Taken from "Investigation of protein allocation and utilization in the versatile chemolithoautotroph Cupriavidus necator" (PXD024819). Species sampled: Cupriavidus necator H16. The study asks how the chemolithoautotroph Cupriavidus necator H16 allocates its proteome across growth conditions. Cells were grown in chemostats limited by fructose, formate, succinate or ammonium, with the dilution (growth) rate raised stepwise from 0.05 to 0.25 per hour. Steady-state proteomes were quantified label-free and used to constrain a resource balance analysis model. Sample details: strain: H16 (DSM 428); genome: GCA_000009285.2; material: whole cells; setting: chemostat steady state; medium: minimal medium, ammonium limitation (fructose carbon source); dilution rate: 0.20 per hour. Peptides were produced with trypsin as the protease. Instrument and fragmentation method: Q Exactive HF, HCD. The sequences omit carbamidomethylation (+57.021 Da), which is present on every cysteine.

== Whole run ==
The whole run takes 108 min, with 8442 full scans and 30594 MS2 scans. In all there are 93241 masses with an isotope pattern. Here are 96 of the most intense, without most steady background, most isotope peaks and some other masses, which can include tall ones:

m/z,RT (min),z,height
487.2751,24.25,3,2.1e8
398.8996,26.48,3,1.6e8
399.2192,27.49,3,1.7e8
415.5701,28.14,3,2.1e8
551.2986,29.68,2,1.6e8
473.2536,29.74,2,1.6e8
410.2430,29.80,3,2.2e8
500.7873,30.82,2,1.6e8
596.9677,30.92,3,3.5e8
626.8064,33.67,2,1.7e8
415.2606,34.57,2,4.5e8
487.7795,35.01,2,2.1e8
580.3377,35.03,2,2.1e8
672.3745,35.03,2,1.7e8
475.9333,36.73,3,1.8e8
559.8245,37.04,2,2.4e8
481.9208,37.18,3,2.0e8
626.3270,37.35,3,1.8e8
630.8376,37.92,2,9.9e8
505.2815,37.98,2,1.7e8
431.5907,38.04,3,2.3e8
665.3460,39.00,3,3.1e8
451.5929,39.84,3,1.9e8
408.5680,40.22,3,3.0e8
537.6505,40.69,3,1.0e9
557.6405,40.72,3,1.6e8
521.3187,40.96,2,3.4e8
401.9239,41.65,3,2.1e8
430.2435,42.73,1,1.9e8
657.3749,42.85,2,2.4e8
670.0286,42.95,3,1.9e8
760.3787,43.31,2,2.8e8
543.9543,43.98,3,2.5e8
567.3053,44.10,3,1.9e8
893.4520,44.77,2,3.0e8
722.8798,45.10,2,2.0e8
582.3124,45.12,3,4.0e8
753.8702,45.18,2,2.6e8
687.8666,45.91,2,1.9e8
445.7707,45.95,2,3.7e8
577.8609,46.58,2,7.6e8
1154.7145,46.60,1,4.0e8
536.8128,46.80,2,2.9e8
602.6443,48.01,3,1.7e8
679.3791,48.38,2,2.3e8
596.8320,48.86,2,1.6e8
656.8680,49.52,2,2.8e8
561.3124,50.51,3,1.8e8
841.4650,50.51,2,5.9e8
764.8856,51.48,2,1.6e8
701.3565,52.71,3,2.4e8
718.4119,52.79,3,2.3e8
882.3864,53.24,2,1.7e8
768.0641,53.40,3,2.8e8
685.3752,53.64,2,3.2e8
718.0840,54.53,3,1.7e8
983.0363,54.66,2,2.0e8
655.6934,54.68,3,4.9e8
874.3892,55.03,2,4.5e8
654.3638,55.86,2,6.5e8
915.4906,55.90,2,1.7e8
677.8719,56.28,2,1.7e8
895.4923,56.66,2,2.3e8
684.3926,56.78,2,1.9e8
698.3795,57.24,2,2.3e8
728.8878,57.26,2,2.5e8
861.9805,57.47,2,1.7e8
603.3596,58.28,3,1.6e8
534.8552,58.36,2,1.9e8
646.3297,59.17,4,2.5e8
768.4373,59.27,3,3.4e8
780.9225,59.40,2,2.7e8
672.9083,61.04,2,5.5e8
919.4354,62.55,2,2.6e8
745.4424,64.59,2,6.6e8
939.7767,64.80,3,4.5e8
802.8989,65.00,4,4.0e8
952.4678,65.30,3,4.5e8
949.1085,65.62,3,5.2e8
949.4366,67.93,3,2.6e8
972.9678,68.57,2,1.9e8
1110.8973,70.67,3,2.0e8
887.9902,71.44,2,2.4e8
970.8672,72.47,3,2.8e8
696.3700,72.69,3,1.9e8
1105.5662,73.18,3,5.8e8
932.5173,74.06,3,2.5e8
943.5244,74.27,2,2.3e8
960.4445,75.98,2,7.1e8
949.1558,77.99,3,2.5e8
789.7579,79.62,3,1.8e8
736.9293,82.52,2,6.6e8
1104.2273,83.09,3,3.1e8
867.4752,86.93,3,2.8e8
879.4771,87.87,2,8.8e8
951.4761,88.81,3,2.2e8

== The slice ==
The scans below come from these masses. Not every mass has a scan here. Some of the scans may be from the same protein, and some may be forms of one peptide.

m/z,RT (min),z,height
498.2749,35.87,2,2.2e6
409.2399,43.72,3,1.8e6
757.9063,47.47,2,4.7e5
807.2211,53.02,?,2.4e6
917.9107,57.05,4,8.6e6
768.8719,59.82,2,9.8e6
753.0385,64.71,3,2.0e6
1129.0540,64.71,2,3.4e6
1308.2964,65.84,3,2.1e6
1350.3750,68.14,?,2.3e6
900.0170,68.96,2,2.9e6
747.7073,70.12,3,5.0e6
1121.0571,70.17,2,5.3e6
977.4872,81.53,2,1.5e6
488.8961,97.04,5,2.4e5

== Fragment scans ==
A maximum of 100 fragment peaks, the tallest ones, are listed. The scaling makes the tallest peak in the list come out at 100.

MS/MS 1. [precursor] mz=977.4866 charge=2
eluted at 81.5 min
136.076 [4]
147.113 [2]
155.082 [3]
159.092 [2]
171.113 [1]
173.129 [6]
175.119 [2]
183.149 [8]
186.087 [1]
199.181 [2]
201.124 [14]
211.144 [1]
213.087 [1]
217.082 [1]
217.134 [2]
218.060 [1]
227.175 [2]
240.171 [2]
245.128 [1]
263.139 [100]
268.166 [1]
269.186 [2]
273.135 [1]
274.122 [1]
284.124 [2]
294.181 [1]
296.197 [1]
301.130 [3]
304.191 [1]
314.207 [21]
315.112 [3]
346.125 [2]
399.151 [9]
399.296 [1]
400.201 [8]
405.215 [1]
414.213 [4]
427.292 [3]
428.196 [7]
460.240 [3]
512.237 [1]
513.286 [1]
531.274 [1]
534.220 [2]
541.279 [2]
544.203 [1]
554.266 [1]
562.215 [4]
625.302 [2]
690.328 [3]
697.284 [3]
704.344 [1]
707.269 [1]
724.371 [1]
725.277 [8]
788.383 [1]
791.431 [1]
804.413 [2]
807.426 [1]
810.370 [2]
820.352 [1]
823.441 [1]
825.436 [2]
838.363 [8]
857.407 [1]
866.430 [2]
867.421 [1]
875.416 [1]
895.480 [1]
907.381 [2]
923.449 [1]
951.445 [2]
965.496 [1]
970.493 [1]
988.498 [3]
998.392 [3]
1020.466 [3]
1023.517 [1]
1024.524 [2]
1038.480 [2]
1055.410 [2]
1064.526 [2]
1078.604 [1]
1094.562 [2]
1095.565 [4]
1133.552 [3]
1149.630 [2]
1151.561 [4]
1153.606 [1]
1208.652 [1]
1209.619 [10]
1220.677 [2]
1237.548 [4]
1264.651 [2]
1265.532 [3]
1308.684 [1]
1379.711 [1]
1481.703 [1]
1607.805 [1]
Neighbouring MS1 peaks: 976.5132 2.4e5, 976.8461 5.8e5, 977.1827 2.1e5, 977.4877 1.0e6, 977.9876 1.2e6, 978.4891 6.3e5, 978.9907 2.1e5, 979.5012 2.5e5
Top hit: SILLPDADYYICGPIPF
P(correct): 0.99
Source protein: Flavohemoprotein (hmp, P39662)
Fragment ions: 263.139: y2+; 690.328: y6+; 201.124: b2+; 314.207: b3+; 427.292: b4+; 825.436: b8+; 988.498: b9+; 1151.561: b10+; 1264.651: b11+; 1481.703: b13+; 245.128: y2-H2O+; 296.197: b3-H2O+; 807.426: b8-H2O+; 970.493: b9-H2O+; 1133.552: b10-H2O+; 173.129: a2+; 399.296: a4+; 155.082: internal GP; 183.149: internal LP-CO; 199.181: internal IL-CO; 211.144: internal LP; 213.087: internal PD; 218.060: internal CG; 227.175: internal IL; 268.166: internal GPI; 274.122: internal IC; 284.124: internal PDA; 315.112: internal CGP; 399.151: internal PDAD; 428.196: internal ICGP; 562.215: internal PDADY; 725.277: internal PDADYY; 136.076: immonium Y

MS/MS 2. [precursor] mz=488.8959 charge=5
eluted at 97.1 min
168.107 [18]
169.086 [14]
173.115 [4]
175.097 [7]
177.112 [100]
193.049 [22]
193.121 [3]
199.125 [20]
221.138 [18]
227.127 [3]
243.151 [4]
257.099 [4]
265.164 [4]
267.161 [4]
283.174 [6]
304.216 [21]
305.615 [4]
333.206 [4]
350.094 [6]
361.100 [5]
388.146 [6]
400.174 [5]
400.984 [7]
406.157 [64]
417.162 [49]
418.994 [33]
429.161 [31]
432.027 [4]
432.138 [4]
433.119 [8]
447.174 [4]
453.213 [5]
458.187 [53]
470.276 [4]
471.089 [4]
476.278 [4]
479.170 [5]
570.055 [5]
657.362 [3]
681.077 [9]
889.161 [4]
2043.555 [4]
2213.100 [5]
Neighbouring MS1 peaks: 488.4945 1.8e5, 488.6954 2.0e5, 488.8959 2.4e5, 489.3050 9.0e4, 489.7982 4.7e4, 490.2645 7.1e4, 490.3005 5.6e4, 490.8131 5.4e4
Top hit: unidentified

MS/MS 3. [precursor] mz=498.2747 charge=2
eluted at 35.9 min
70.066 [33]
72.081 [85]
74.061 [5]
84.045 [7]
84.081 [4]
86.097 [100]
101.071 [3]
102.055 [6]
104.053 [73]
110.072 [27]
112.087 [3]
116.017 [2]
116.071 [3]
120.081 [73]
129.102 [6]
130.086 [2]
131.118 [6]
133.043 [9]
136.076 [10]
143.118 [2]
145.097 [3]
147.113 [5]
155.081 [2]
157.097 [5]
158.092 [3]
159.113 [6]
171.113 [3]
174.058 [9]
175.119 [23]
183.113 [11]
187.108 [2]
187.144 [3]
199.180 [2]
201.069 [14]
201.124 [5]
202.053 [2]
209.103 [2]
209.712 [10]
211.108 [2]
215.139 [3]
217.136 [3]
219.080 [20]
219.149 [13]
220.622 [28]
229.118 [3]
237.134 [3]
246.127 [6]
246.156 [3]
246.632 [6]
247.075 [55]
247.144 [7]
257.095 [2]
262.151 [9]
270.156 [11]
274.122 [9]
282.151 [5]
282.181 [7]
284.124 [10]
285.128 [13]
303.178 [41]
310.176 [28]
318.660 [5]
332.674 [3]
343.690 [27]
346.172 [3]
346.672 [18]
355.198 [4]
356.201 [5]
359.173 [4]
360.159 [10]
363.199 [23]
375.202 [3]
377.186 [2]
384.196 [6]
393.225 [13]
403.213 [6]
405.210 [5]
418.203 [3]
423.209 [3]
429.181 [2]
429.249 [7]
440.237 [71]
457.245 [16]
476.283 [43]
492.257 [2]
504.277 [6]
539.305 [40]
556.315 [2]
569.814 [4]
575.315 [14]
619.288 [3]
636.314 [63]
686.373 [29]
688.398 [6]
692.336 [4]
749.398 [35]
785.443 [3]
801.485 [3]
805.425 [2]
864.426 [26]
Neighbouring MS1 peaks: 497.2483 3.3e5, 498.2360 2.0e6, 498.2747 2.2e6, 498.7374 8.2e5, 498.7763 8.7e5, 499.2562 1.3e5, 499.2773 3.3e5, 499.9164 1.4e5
Top hit: (-17.03)-QVVFVHGAR
P(correct): 0.99
Source protein: Flavohemoprotein (hmp, P39662)
Fragment ions: 175.119: y1+; 246.156: y2+; 303.178: y3+; 440.237: y4+; 220.622: y4++; 539.305: y5+; 270.156: y5++; 686.373: y6+; 343.690: y6++; 785.443: y7+; 393.225: y7++; 211.108: b2+; 310.176: b3+; 457.245: b4+; 556.315: b5+; 158.092: y1-NH3+; 423.209: y4-NH3+; 84.045: a1+; 183.113: a2+; 282.181: a3+; 429.249: a4+; 219.149: internal VF-CO; 237.134: internal VH; 247.144: internal VF; 72.081: immonium V; 101.071: immonium Q; 110.072: immonium H; 112.087: immonium R-NH3; 120.081: immonium F
Probable co-eluting peptide: PSAVHAELLAVTER [z=3] - 355.198: b4+; 405.210: y3+; 492.257: b5+; 504.277: y4+; 575.315: y5+; 688.398: y6+; 692.336: b7+; 801.485: y7+; 805.425: b8+

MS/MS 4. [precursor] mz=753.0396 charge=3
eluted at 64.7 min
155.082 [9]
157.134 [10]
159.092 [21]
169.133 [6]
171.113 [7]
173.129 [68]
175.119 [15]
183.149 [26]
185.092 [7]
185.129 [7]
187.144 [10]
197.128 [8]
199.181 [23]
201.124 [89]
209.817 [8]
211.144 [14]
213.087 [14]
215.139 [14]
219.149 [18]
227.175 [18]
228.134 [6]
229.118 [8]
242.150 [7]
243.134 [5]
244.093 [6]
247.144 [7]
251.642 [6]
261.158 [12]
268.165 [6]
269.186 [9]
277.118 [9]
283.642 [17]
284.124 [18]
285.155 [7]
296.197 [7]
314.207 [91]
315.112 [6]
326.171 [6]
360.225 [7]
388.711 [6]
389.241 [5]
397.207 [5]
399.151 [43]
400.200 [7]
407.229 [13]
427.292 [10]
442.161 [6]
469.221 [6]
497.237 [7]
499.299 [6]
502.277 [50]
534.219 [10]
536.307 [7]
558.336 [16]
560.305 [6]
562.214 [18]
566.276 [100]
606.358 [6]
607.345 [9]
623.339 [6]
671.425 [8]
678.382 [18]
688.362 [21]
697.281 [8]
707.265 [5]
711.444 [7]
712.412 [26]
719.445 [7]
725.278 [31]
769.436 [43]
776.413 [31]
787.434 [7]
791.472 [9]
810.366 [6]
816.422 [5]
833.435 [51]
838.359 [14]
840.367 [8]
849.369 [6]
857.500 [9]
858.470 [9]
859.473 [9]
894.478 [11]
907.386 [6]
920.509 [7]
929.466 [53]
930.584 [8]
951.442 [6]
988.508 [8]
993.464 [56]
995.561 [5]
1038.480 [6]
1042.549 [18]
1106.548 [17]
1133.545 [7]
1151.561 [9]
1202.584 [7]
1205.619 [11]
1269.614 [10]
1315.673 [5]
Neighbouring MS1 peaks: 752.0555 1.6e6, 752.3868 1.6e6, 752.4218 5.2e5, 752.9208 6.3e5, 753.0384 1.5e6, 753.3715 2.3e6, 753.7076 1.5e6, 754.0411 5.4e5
Compared with scan 1, this peptide measures about 303.14 Da heavier. Recurring here: scan 1's b2+, b3+, b4+, b9+ and b10+. Moved by the same mass: scan 1's y2+ to 566.276 (y4+ here), y6+ to 993.464 (y8+ here).
Top hit: SILLPDADYYICGPIPFM(+15.99)R
P(correct): 0.99
Source protein: Flavohemoprotein (hmp, P39662)
Fragment ions: 175.119: y1+; 469.221: y3+; 566.276: y4+; 283.642: y4++; 776.413: y6+; 388.711: y6++; 833.435: y7+; 993.464: y8+; 497.237: y8++; 1106.548: y9+; 1269.614: y10+; 201.124: b2+; 314.207: b3+; 427.292: b4+; 988.508: b9+; 1151.561: b10+; 502.277: y4-CH4SO+; 251.642: y4-CH4SO++; 712.412: y6-CH4SO+; 769.436: y7-CH4SO+; 929.466: y8-CH4SO+; 1042.549: y9-CH4SO+; 1205.619: y10-CH4SO+; 296.197: b3-H2O+; 1133.545: b10-H2O+; 173.129: a2+; 268.165: internal GPI; 284.124: internal PDA; 315.112: internal CGP; 326.171: internal LPD; 397.207: internal LPDA; 399.151: internal PDAD; 442.161: internal DYY; 562.214: internal PDADY; 725.278: internal PDADYY

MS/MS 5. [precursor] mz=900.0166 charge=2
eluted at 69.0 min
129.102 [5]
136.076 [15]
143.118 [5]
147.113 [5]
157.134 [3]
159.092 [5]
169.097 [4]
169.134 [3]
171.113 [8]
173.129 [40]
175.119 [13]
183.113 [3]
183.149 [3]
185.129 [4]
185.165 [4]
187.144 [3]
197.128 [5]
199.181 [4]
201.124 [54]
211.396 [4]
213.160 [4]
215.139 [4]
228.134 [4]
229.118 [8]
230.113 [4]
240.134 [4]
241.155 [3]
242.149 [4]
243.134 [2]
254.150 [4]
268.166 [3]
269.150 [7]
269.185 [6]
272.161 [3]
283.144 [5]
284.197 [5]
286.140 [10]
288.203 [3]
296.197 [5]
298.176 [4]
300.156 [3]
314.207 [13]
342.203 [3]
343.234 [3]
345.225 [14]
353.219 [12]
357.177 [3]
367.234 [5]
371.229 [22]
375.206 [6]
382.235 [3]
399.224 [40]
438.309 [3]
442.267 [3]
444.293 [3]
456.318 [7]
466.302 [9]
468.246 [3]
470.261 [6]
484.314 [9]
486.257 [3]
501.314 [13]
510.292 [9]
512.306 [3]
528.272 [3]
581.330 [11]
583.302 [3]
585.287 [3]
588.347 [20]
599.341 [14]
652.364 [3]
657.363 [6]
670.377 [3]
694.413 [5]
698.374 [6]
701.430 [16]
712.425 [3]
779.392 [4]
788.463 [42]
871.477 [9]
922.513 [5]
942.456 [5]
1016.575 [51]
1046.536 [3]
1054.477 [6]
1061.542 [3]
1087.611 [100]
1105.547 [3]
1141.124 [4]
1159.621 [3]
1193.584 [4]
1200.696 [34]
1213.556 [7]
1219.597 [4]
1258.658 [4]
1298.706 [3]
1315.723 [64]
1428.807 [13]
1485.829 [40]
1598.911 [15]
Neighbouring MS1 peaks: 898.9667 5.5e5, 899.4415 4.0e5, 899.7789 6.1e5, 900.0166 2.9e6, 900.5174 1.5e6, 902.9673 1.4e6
Top hit: TVLGLDIADLSLSGVGLR
P(correct): 0.99
Source protein: Flagellar brake protein YcgR (ycgR, Q0JY46)
Fragment ions: 175.119: y1+; 288.203: y2+; 345.225: y3+; 444.293: y4+; 501.314: y5+; 588.347: y6+; 701.430: y7+; 788.463: y8+; 1016.575: y10+; 1087.611: y11+; 1200.696: y12+; 1315.723: y13+; 1428.807: y14+; 1485.829: y15+; 1598.911: y16+; 201.124: b2+; 314.207: b3+; 371.229: b4+; 484.314: b5+; 599.341: b6+; 712.425: b7+; 442.267: y9-H2O++; 183.113: b2-H2O+; 296.197: b3-H2O+; 353.219: b4-H2O+; 466.302: b5-H2O+; 581.330: b6-H2O+; 694.413: b7-H2O+; 173.129: a2+; 343.234: a4+; 456.318: a5+; 143.118: internal LG-CO; 157.134: internal IA-CO; 171.113: internal LG; 185.129: internal IA; 185.165: internal VL-CO; 213.160: internal VL; 229.118: internal LD; 284.197: internal LGL; 286.140: internal GLD; 300.156: internal DIA; 342.203: internal LDI; 399.224: internal LGLD

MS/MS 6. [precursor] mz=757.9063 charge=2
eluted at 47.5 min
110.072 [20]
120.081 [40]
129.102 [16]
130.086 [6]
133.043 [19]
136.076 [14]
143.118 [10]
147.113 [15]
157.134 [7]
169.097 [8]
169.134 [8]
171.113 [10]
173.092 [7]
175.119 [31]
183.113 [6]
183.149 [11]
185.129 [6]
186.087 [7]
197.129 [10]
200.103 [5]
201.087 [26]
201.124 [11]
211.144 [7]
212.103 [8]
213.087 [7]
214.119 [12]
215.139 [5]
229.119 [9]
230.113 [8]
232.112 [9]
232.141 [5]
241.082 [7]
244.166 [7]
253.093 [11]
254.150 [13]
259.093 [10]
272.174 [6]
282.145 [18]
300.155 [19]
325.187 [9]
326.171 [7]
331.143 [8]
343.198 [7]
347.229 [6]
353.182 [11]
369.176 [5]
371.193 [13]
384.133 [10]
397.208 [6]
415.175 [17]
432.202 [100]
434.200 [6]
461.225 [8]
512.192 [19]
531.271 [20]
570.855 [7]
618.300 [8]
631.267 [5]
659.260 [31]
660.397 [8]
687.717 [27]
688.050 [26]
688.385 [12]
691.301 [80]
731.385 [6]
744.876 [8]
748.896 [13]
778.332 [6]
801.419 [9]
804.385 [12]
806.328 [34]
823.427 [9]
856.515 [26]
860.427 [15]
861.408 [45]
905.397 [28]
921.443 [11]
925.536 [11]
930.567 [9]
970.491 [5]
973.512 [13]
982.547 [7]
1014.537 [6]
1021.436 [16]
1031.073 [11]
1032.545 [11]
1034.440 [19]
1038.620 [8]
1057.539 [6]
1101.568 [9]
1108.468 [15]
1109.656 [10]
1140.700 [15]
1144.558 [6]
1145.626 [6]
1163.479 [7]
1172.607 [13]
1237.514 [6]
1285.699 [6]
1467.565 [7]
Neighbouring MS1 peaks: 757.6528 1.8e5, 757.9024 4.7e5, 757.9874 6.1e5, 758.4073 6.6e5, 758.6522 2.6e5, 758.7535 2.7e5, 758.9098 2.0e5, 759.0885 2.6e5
Top hit: no reliable match
Some peaks fit a peptide that may have been co-isolated: DHMQFFVEESCGICVPCR [z=3] - 175.119: y1+; 253.093: b2+; 384.133: b3+; 432.202: y3+; 512.192: b4+; 531.271: y4+; 659.260: b5+; 691.301: y5+; 804.385: y6+; 806.328: b6+; 861.408: y7+; 905.397: b7+; 1021.436: y8+; 1034.440: b8+; 1108.468: y9+; 1163.479: b9+; 1237.514: y10+; 1467.565: b12+

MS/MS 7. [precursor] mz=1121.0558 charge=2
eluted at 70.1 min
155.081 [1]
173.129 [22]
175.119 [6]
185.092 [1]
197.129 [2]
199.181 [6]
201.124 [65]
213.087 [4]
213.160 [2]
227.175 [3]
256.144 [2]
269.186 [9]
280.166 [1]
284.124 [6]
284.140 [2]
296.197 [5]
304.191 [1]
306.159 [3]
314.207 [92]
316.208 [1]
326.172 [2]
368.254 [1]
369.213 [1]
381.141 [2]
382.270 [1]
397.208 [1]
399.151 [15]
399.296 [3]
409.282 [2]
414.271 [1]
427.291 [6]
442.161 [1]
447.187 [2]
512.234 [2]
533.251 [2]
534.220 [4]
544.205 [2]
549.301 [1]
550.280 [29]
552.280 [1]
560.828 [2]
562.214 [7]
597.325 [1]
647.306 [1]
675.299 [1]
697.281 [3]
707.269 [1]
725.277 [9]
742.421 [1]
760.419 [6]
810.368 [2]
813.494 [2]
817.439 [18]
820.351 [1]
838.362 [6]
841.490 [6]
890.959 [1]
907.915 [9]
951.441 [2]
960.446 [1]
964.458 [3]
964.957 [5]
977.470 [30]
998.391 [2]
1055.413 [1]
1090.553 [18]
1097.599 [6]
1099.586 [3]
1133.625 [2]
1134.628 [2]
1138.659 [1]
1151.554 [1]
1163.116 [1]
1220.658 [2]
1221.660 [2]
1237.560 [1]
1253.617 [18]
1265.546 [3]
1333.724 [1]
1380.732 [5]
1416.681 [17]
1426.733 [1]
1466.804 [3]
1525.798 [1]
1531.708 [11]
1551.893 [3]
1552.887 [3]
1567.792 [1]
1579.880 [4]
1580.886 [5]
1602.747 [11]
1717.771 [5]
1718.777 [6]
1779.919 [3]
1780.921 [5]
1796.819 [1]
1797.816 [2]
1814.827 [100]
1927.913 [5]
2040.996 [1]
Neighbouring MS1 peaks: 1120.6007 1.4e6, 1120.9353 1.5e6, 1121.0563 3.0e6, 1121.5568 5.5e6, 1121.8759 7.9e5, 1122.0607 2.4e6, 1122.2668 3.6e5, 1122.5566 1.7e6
Relative to scan 4, the neutral mass is about 16.00 Da lighter. Shared peaks include that scan's b2+, b3+, b4+, b10+ and y1+. Moved by the same mass: scan 4's y4+ to 550.280, y6+ to 760.419, y7+ to 817.439, y8+ to 977.470, y9+ to 1090.553.
Top hit: SILLPDADYYICGPIPFMR
P(correct): 0.99
Source protein: Flavohemoprotein (hmp, P39662)
Fragment ions: 175.119: y1+; 306.159: y2+; 550.280: y4+; 760.419: y6+; 817.439: y7+; 977.470: y8+; 1090.553: y9+; 1253.617: y10+; 1416.681: y11+; 1531.708: y12+; 1602.747: y13+; 1717.771: y14+; 1814.827: y15+; 907.915: y15++; 1927.913: y16+; 964.458: y16++; 2040.996: y17+; 201.124: b2+; 314.207: b3+; 427.291: b4+; 1151.554: b10+; 533.251: y4-NH3+; 960.446: y8-NH3+; 1796.819: y15-H2O+; 296.197: b3-H2O+; 409.282: b4-H2O+; 173.129: a2+; 399.296: a4+; 155.081: internal GP; 185.092: internal PD-CO; 199.181: internal IL-CO; 213.087: internal PD; 227.175: internal IL; 284.124: internal PDA; 326.172: internal LPD; 397.208: internal LPDA; 399.151: internal PDAD; 442.161: internal DYY; 562.214: internal PDADY; 725.277: internal PDADYY; 964.957: y16++ iso1; 1718.777: y14+ iso1; 1797.816: y15-H2O+ iso1

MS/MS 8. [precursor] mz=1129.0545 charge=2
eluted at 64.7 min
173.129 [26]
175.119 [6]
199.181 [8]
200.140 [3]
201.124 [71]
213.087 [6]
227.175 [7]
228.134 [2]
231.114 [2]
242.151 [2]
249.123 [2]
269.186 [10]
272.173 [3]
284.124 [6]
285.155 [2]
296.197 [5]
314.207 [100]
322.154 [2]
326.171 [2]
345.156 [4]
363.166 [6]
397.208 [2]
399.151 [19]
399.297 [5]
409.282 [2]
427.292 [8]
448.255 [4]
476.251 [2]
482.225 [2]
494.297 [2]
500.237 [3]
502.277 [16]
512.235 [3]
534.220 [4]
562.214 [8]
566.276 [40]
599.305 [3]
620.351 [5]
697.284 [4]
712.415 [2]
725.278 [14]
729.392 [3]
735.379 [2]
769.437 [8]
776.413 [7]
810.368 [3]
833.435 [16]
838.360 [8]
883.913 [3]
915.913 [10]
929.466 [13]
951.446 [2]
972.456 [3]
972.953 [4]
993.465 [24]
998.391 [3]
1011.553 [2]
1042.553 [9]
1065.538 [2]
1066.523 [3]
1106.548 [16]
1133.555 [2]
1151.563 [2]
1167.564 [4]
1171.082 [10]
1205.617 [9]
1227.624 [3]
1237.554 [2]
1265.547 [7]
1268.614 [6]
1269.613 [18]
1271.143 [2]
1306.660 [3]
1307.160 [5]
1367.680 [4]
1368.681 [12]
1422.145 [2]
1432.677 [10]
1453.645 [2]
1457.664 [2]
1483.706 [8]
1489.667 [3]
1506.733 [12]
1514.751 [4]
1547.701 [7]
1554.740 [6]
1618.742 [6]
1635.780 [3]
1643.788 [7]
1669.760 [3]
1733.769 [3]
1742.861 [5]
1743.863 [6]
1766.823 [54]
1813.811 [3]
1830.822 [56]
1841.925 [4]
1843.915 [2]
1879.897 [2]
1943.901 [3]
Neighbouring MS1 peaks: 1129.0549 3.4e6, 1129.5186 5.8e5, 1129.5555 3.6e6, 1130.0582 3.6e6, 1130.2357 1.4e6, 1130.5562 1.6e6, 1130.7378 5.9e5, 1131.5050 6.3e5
Same neutral mass as scan 4, at another charge and at about the same time. Recurring here: scan 4's b10+, y1+, y4+, y6+, y7+, y8+, y9+ and y10+.
Top hit: SILLPDADYYICGPIPFM(+15.99)R
P(correct): 0.99
Source protein: Flavohemoprotein (hmp, P39662)
Fragment ions: 175.119: y1+; 322.154: y2+; 566.276: y4+; 776.413: y6+; 833.435: y7+; 993.465: y8+; 1106.548: y9+; 1269.613: y10+; 1432.677: y11+; 1547.701: y12+; 1618.742: y13+; 1733.769: y14+; 1830.822: y15+; 915.913: y15++; 1943.901: y16+; 972.456: y16++; 201.124: b2+; 314.207: b3+; 427.292: b4+; 1151.563: b10+; 502.277: y4-CH4SO+; 712.415: y6-CH4SO+; 769.437: y7-CH4SO+; 929.466: y8-CH4SO+; 1042.553: y9-CH4SO+; 1205.617: y10-CH4SO+; 1368.681: y11-CH4SO+; 1483.706: y12-CH4SO+; 1554.740: y13-CH4SO+; 1669.760: y14-CH4SO+; 1766.823: y15-CH4SO+; 883.913: y15-CH4SO++; 1879.897: y16-CH4SO+; 296.197: b3-H2O+; 409.282: b4-H2O+; 1133.555: b10-H2O+; 173.129: a2+; 399.297: a4+; 199.181: internal IL-CO; 213.087: internal PD; 227.175: internal IL; 284.124: internal PDA; 326.171: internal LPD; 397.208: internal LPDA; 399.151: internal PDAD; 562.214: internal PDADY; 725.278: internal PDADYY; 972.953: y16++ iso1

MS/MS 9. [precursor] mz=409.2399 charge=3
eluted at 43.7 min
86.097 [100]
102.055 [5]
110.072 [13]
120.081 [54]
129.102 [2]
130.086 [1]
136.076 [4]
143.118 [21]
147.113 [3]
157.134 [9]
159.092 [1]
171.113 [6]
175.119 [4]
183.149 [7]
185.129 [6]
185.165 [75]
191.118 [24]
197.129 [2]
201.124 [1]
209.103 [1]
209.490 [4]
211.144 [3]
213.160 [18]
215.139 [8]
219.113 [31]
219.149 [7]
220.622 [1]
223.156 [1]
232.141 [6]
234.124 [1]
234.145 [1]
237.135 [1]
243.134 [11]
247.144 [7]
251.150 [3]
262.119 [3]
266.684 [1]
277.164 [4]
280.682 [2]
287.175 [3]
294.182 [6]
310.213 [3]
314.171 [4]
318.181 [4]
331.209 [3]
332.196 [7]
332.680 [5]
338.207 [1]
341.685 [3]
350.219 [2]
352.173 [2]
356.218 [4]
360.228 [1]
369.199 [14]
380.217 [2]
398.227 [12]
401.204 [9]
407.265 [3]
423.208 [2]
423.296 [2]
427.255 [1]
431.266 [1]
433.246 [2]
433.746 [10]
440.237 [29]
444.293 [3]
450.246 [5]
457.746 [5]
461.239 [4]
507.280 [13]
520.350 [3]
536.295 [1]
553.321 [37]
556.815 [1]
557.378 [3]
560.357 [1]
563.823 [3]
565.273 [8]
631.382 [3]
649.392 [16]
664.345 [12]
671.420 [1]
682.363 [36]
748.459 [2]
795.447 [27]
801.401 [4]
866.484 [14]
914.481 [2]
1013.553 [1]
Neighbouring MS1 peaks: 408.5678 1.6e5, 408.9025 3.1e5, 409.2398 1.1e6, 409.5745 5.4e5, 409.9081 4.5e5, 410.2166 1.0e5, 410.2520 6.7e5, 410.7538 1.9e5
Top hit: LVFALELAHRG
P(correct): 0.99
Source protein: Flagellar brake protein YcgR (ycgR, Q0JY46)
Fragment ions: 232.141: y2+; 369.199: y3+; 440.237: y4+; 220.622: y4++; 553.321: y5+; 277.164: y5++; 682.363: y6+; 341.685: y6++; 795.447: y7+; 398.227: y7++; 866.484: y8+; 433.746: y8++; 1013.553: y9+; 507.280: y9++; 556.815: y10++; 213.160: b2+; 360.228: b3+; 431.266: b4+; 352.173: y3-NH3+; 423.208: y4-NH3+; 536.295: y5-NH3+; 332.680: y6-H2O++; 185.165: a2+; 157.134: internal AL-CO; 185.129: internal AL; 191.118: internal FA-CO; 209.103: internal AH; 215.139: internal LE-CO; 219.113: internal FA; 219.149: internal VF-CO; 243.134: internal LE; 247.144: internal VF; 314.171: internal ALE; 318.181: internal VFA; 332.196: internal FAL; 338.207: internal LEL-H2O; 356.218: internal LEL; 427.255: internal ALEL; 461.239: internal FALE; 86.097: immonium L/I; 102.055: immonium E; 110.072: immonium H; 120.081: immonium F
Probable co-eluting peptide: FNLLVGR [z=2] - 175.119: y1+; 262.119: b2+; 331.209: y3+; 444.293: y4+; 557.378: y5+; 671.420: y6+

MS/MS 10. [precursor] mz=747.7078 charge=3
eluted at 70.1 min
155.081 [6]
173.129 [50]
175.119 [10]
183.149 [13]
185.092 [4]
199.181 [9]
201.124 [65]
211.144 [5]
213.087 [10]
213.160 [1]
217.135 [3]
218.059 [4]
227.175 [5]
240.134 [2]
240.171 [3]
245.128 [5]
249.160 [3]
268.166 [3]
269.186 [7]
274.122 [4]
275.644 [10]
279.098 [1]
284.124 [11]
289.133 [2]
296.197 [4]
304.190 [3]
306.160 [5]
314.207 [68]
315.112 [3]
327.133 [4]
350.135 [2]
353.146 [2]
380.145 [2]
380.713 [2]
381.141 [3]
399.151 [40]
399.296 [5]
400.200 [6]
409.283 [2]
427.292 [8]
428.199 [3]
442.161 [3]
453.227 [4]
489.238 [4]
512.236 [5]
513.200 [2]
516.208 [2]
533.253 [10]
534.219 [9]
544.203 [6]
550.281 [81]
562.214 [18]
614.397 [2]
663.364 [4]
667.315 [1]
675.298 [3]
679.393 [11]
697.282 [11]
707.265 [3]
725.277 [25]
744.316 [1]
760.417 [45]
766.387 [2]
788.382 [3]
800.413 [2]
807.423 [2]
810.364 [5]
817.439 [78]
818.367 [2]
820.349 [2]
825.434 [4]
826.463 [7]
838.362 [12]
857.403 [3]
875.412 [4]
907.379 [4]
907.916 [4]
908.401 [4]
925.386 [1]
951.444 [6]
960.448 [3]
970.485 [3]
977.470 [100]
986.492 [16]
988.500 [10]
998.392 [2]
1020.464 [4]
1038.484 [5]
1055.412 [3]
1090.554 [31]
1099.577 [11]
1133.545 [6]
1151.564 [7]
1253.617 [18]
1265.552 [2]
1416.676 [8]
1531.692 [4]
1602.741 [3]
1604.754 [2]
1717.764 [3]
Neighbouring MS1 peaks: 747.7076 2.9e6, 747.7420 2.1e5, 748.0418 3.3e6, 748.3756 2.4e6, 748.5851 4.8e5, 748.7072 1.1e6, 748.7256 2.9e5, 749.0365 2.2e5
The same neutral mass as scan 7, in a different charge state and at about the same time. Recurring here: that scan's y7+, y8+, y9+, y10+, y11+, y13+, y14+ and y15++.
Top hit: SILLPDADYYICGPIPFMR
P(correct): 0.99
Source protein: Flavohemoprotein (hmp, P39662)
Fragment ions: 175.119: y1+; 306.160: y2+; 453.227: y3+; 550.281: y4+; 275.644: y4++; 663.364: y5+; 760.417: y6+; 380.713: y6++; 817.439: y7+; 977.470: y8+; 489.238: y8++; 1090.554: y9+; 1253.617: y10+; 1416.676: y11+; 1602.741: y13+; 1717.764: y14+; 907.916: y15++; 201.124: b2+; 314.207: b3+; 427.292: b4+; 825.434: b8+; 988.500: b9+; 1151.564: b10+; 289.133: y2-NH3+; 533.253: y4-NH3+; 800.413: y7-NH3+; 960.448: y8-NH3+; 296.197: b3-H2O+; 409.283: b4-H2O+; 807.423: b8-H2O+; 970.485: b9-H2O+; 1133.545: b10-H2O+; 173.129: a2+; 399.296: a4+; 155.081: internal GP; 183.149: internal LP-CO; 185.092: internal PD-CO; 199.181: internal IL-CO; 211.144: internal LP; 213.087: internal PD; 217.135: internal PF-CO; 218.059: internal CG; 227.175: internal IL; 245.128: internal PF; 268.166: internal GPI; 274.122: internal IC; 279.098: internal DY; 284.124: internal PDA; 315.112: internal CGP; 327.133: internal YY; 350.135: internal ADY; 399.151: internal PDAD; 428.199: internal ICGP; 442.161: internal DYY; 513.200: internal ADYY; 562.214: internal PDADY; 725.277: internal PDADYY
Probable co-eluting peptide: TDYPNQVNNVLCFPFIFR [z=3] - 380.145: b3+; 679.393: y5+; 818.367: b7+; 826.463: y6+; 986.492: y7+; 1099.577: y8+

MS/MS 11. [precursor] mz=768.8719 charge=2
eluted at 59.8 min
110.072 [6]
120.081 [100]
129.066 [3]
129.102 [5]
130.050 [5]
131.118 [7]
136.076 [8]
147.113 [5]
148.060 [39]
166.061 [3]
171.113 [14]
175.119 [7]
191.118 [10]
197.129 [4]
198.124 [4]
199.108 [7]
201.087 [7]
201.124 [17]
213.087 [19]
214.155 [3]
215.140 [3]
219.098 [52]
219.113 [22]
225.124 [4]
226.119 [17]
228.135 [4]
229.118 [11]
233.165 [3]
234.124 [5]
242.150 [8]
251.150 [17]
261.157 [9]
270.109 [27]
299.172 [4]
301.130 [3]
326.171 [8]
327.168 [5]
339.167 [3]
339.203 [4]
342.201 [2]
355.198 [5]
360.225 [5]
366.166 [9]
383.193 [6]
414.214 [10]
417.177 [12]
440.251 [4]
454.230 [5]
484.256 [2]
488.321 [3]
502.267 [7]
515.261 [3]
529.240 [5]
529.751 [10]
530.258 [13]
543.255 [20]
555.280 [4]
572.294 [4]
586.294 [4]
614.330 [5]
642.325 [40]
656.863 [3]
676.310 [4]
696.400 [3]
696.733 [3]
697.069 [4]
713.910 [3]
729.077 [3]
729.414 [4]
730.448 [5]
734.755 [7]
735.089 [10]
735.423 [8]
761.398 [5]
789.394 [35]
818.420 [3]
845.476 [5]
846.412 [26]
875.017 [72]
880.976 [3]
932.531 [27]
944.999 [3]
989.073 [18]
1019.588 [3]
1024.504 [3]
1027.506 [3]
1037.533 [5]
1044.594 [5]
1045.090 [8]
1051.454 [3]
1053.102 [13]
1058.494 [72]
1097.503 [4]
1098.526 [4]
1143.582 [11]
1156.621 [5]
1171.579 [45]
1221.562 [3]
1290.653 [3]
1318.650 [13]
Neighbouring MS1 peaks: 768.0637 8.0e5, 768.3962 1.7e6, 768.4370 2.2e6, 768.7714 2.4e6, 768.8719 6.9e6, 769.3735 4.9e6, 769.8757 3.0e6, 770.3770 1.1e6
Top hit: IHYEVFGPDLFAE
P(correct): 0.99
Source protein: Flavohemoprotein (hmp, P39662)
Fragment ions: 148.060: y1+; 219.098: y2+; 366.166: y3+; 251.150: b2+; 414.214: b3+; 543.255: b4+; 642.325: b5+; 789.394: b6+; 846.412: b7+; 1058.494: b9+; 529.751: b9++; 1171.579: b10+; 586.294: b10++; 1318.650: b11+; 130.050: y1-H2O+; 201.087: y2-H2O+; 515.261: a4+; 614.330: a5+; 761.398: a6+; 818.420: a7+; 1143.582: a10+; 1290.653: a11+; 191.118: internal FA-CO; 201.124: internal EV-CO; 213.087: internal PD; 219.113: internal FA; 229.118: internal EV; 270.109: internal GPD; 301.130: internal HY; 326.171: internal PDL; 383.193: internal GPDL; 417.177: internal FGPD; 529.240: internal HYEV; 110.072: immonium H; 120.081: immonium F; 136.076: immonium Y; 530.258: b9++ iso1
Probable co-eluting peptide: TPQIDPILLRPVDDLELTVR [z=3] - 175.119: y1+; 199.108: b2+; 327.168: b3+; 440.251: b4+; 488.321: y4+; 555.280: b5+; 730.448: y6+; 845.476: y7+; 1156.621: y10+

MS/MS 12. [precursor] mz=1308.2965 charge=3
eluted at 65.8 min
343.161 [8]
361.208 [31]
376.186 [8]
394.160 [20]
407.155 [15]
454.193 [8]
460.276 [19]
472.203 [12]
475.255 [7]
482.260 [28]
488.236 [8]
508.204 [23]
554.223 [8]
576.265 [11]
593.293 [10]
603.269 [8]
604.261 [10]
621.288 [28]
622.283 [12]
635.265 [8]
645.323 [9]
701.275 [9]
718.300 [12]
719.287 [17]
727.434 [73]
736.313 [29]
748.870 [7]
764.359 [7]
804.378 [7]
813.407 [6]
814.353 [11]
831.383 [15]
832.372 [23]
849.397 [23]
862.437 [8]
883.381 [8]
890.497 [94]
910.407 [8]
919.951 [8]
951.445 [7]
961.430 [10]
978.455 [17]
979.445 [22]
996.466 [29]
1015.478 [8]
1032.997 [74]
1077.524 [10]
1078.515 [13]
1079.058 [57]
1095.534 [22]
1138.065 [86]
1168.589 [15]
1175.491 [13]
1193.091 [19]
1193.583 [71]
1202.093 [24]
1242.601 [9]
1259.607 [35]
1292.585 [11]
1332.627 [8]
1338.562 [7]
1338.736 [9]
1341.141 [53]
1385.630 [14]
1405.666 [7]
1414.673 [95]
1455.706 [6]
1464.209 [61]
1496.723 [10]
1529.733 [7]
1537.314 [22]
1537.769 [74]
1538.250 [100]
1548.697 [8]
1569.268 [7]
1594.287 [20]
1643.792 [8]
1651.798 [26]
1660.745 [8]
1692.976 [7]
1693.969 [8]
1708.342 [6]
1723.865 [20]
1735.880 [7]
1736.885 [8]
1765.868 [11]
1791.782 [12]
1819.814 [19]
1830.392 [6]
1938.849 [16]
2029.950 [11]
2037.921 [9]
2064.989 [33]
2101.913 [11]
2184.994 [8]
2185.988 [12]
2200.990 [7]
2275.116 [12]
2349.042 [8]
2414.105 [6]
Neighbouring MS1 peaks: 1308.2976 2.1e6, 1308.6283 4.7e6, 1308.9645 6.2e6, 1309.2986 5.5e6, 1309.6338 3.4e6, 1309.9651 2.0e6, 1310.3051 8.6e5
Top hit: TYENLDLFVFYDQPLPEDVQGRDYDYPGLVDVK
P(correct): 0.99
Source protein: Flavohemoprotein (hmp, P39662)
Fragment ions: 361.208: y3+; 460.276: y4+; 727.434: y7+; 890.497: y8+; 1168.589: y10+; 748.870: y13++; 1723.865: y15+; 862.437: y15++; 919.951: y16++; 2064.989: y18+; 1032.997: y18++; 2275.116: y20+; 1138.065: y20++; 1202.093: y21++; 1259.607: y22++; 1341.141: y23++; 1414.673: y24++; 1464.209: y25++; 1594.287: y27++; 1651.798: y28++; 1708.342: y29++; 394.160: b3+; 508.204: b4+; 621.288: b5+; 736.313: b6+; 849.397: b7+; 996.466: b8+; 1095.534: b9+; 1242.601: b10+; 1405.666: b11+; 1193.091: y21-H2O++; 1193.583: y21-NH3++; 1332.627: y23-NH3++; 1455.706: y25-NH3++; 604.261: b5-NH3+; 718.300: b6-H2O+; 719.287: b6-NH3+; 831.383: b7-H2O+; 832.372: b7-NH3+; 978.455: b8-H2O+; 979.445: b8-NH3+; 1077.524: b9-H2O+; 1078.515: b9-NH3+; 593.293: a5+; 343.161: internal NLD; 376.186: internal DLF; 407.155: internal YEN; 472.203: internal ENLD; 475.255: internal DLFV; 482.260: internal PGLVD; 554.223: internal FYDQ

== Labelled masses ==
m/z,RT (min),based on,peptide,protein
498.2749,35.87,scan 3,(-17.03)-QVVFVHGAR,hmp
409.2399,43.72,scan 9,LVFALELAHRG,ycgR
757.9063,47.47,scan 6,not assigned,-
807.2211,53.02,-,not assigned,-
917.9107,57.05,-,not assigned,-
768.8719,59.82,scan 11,IHYEVFGPDLFAE,hmp
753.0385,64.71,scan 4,SILLPDADYYICGPIPFM(+15.99)R,hmp
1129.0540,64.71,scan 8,SILLPDADYYICGPIPFM(+15.99)R,hmp
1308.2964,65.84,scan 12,TYENLDLFVFYDQPLPEDVQGRDYDYPGLVDVK,hmp
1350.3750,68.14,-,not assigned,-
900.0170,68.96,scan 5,TVLGLDIADLSLSGVGLR,ycgR
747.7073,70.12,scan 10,SILLPDADYYICGPIPFMR,hmp
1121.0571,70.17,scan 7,SILLPDADYYICGPIPFMR,hmp
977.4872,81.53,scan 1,SILLPDADYYICGPIPF,hmp
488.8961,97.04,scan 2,not assigned,-

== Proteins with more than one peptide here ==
- Scans 1, 3, 4, 7, 8, 10, 11 and 12: 5 peptides of Flavohemoprotein (hmp, P39662). These scans cover residues 295-303, 320-352, 357-375 and 391-403 of its 403 residues.
- Scans 5 and 9: 2 peptides of Flagellar brake protein YcgR (ycgR, Q0JY46). These scans cover residues 192-209 and 277-287 of its 287 residues.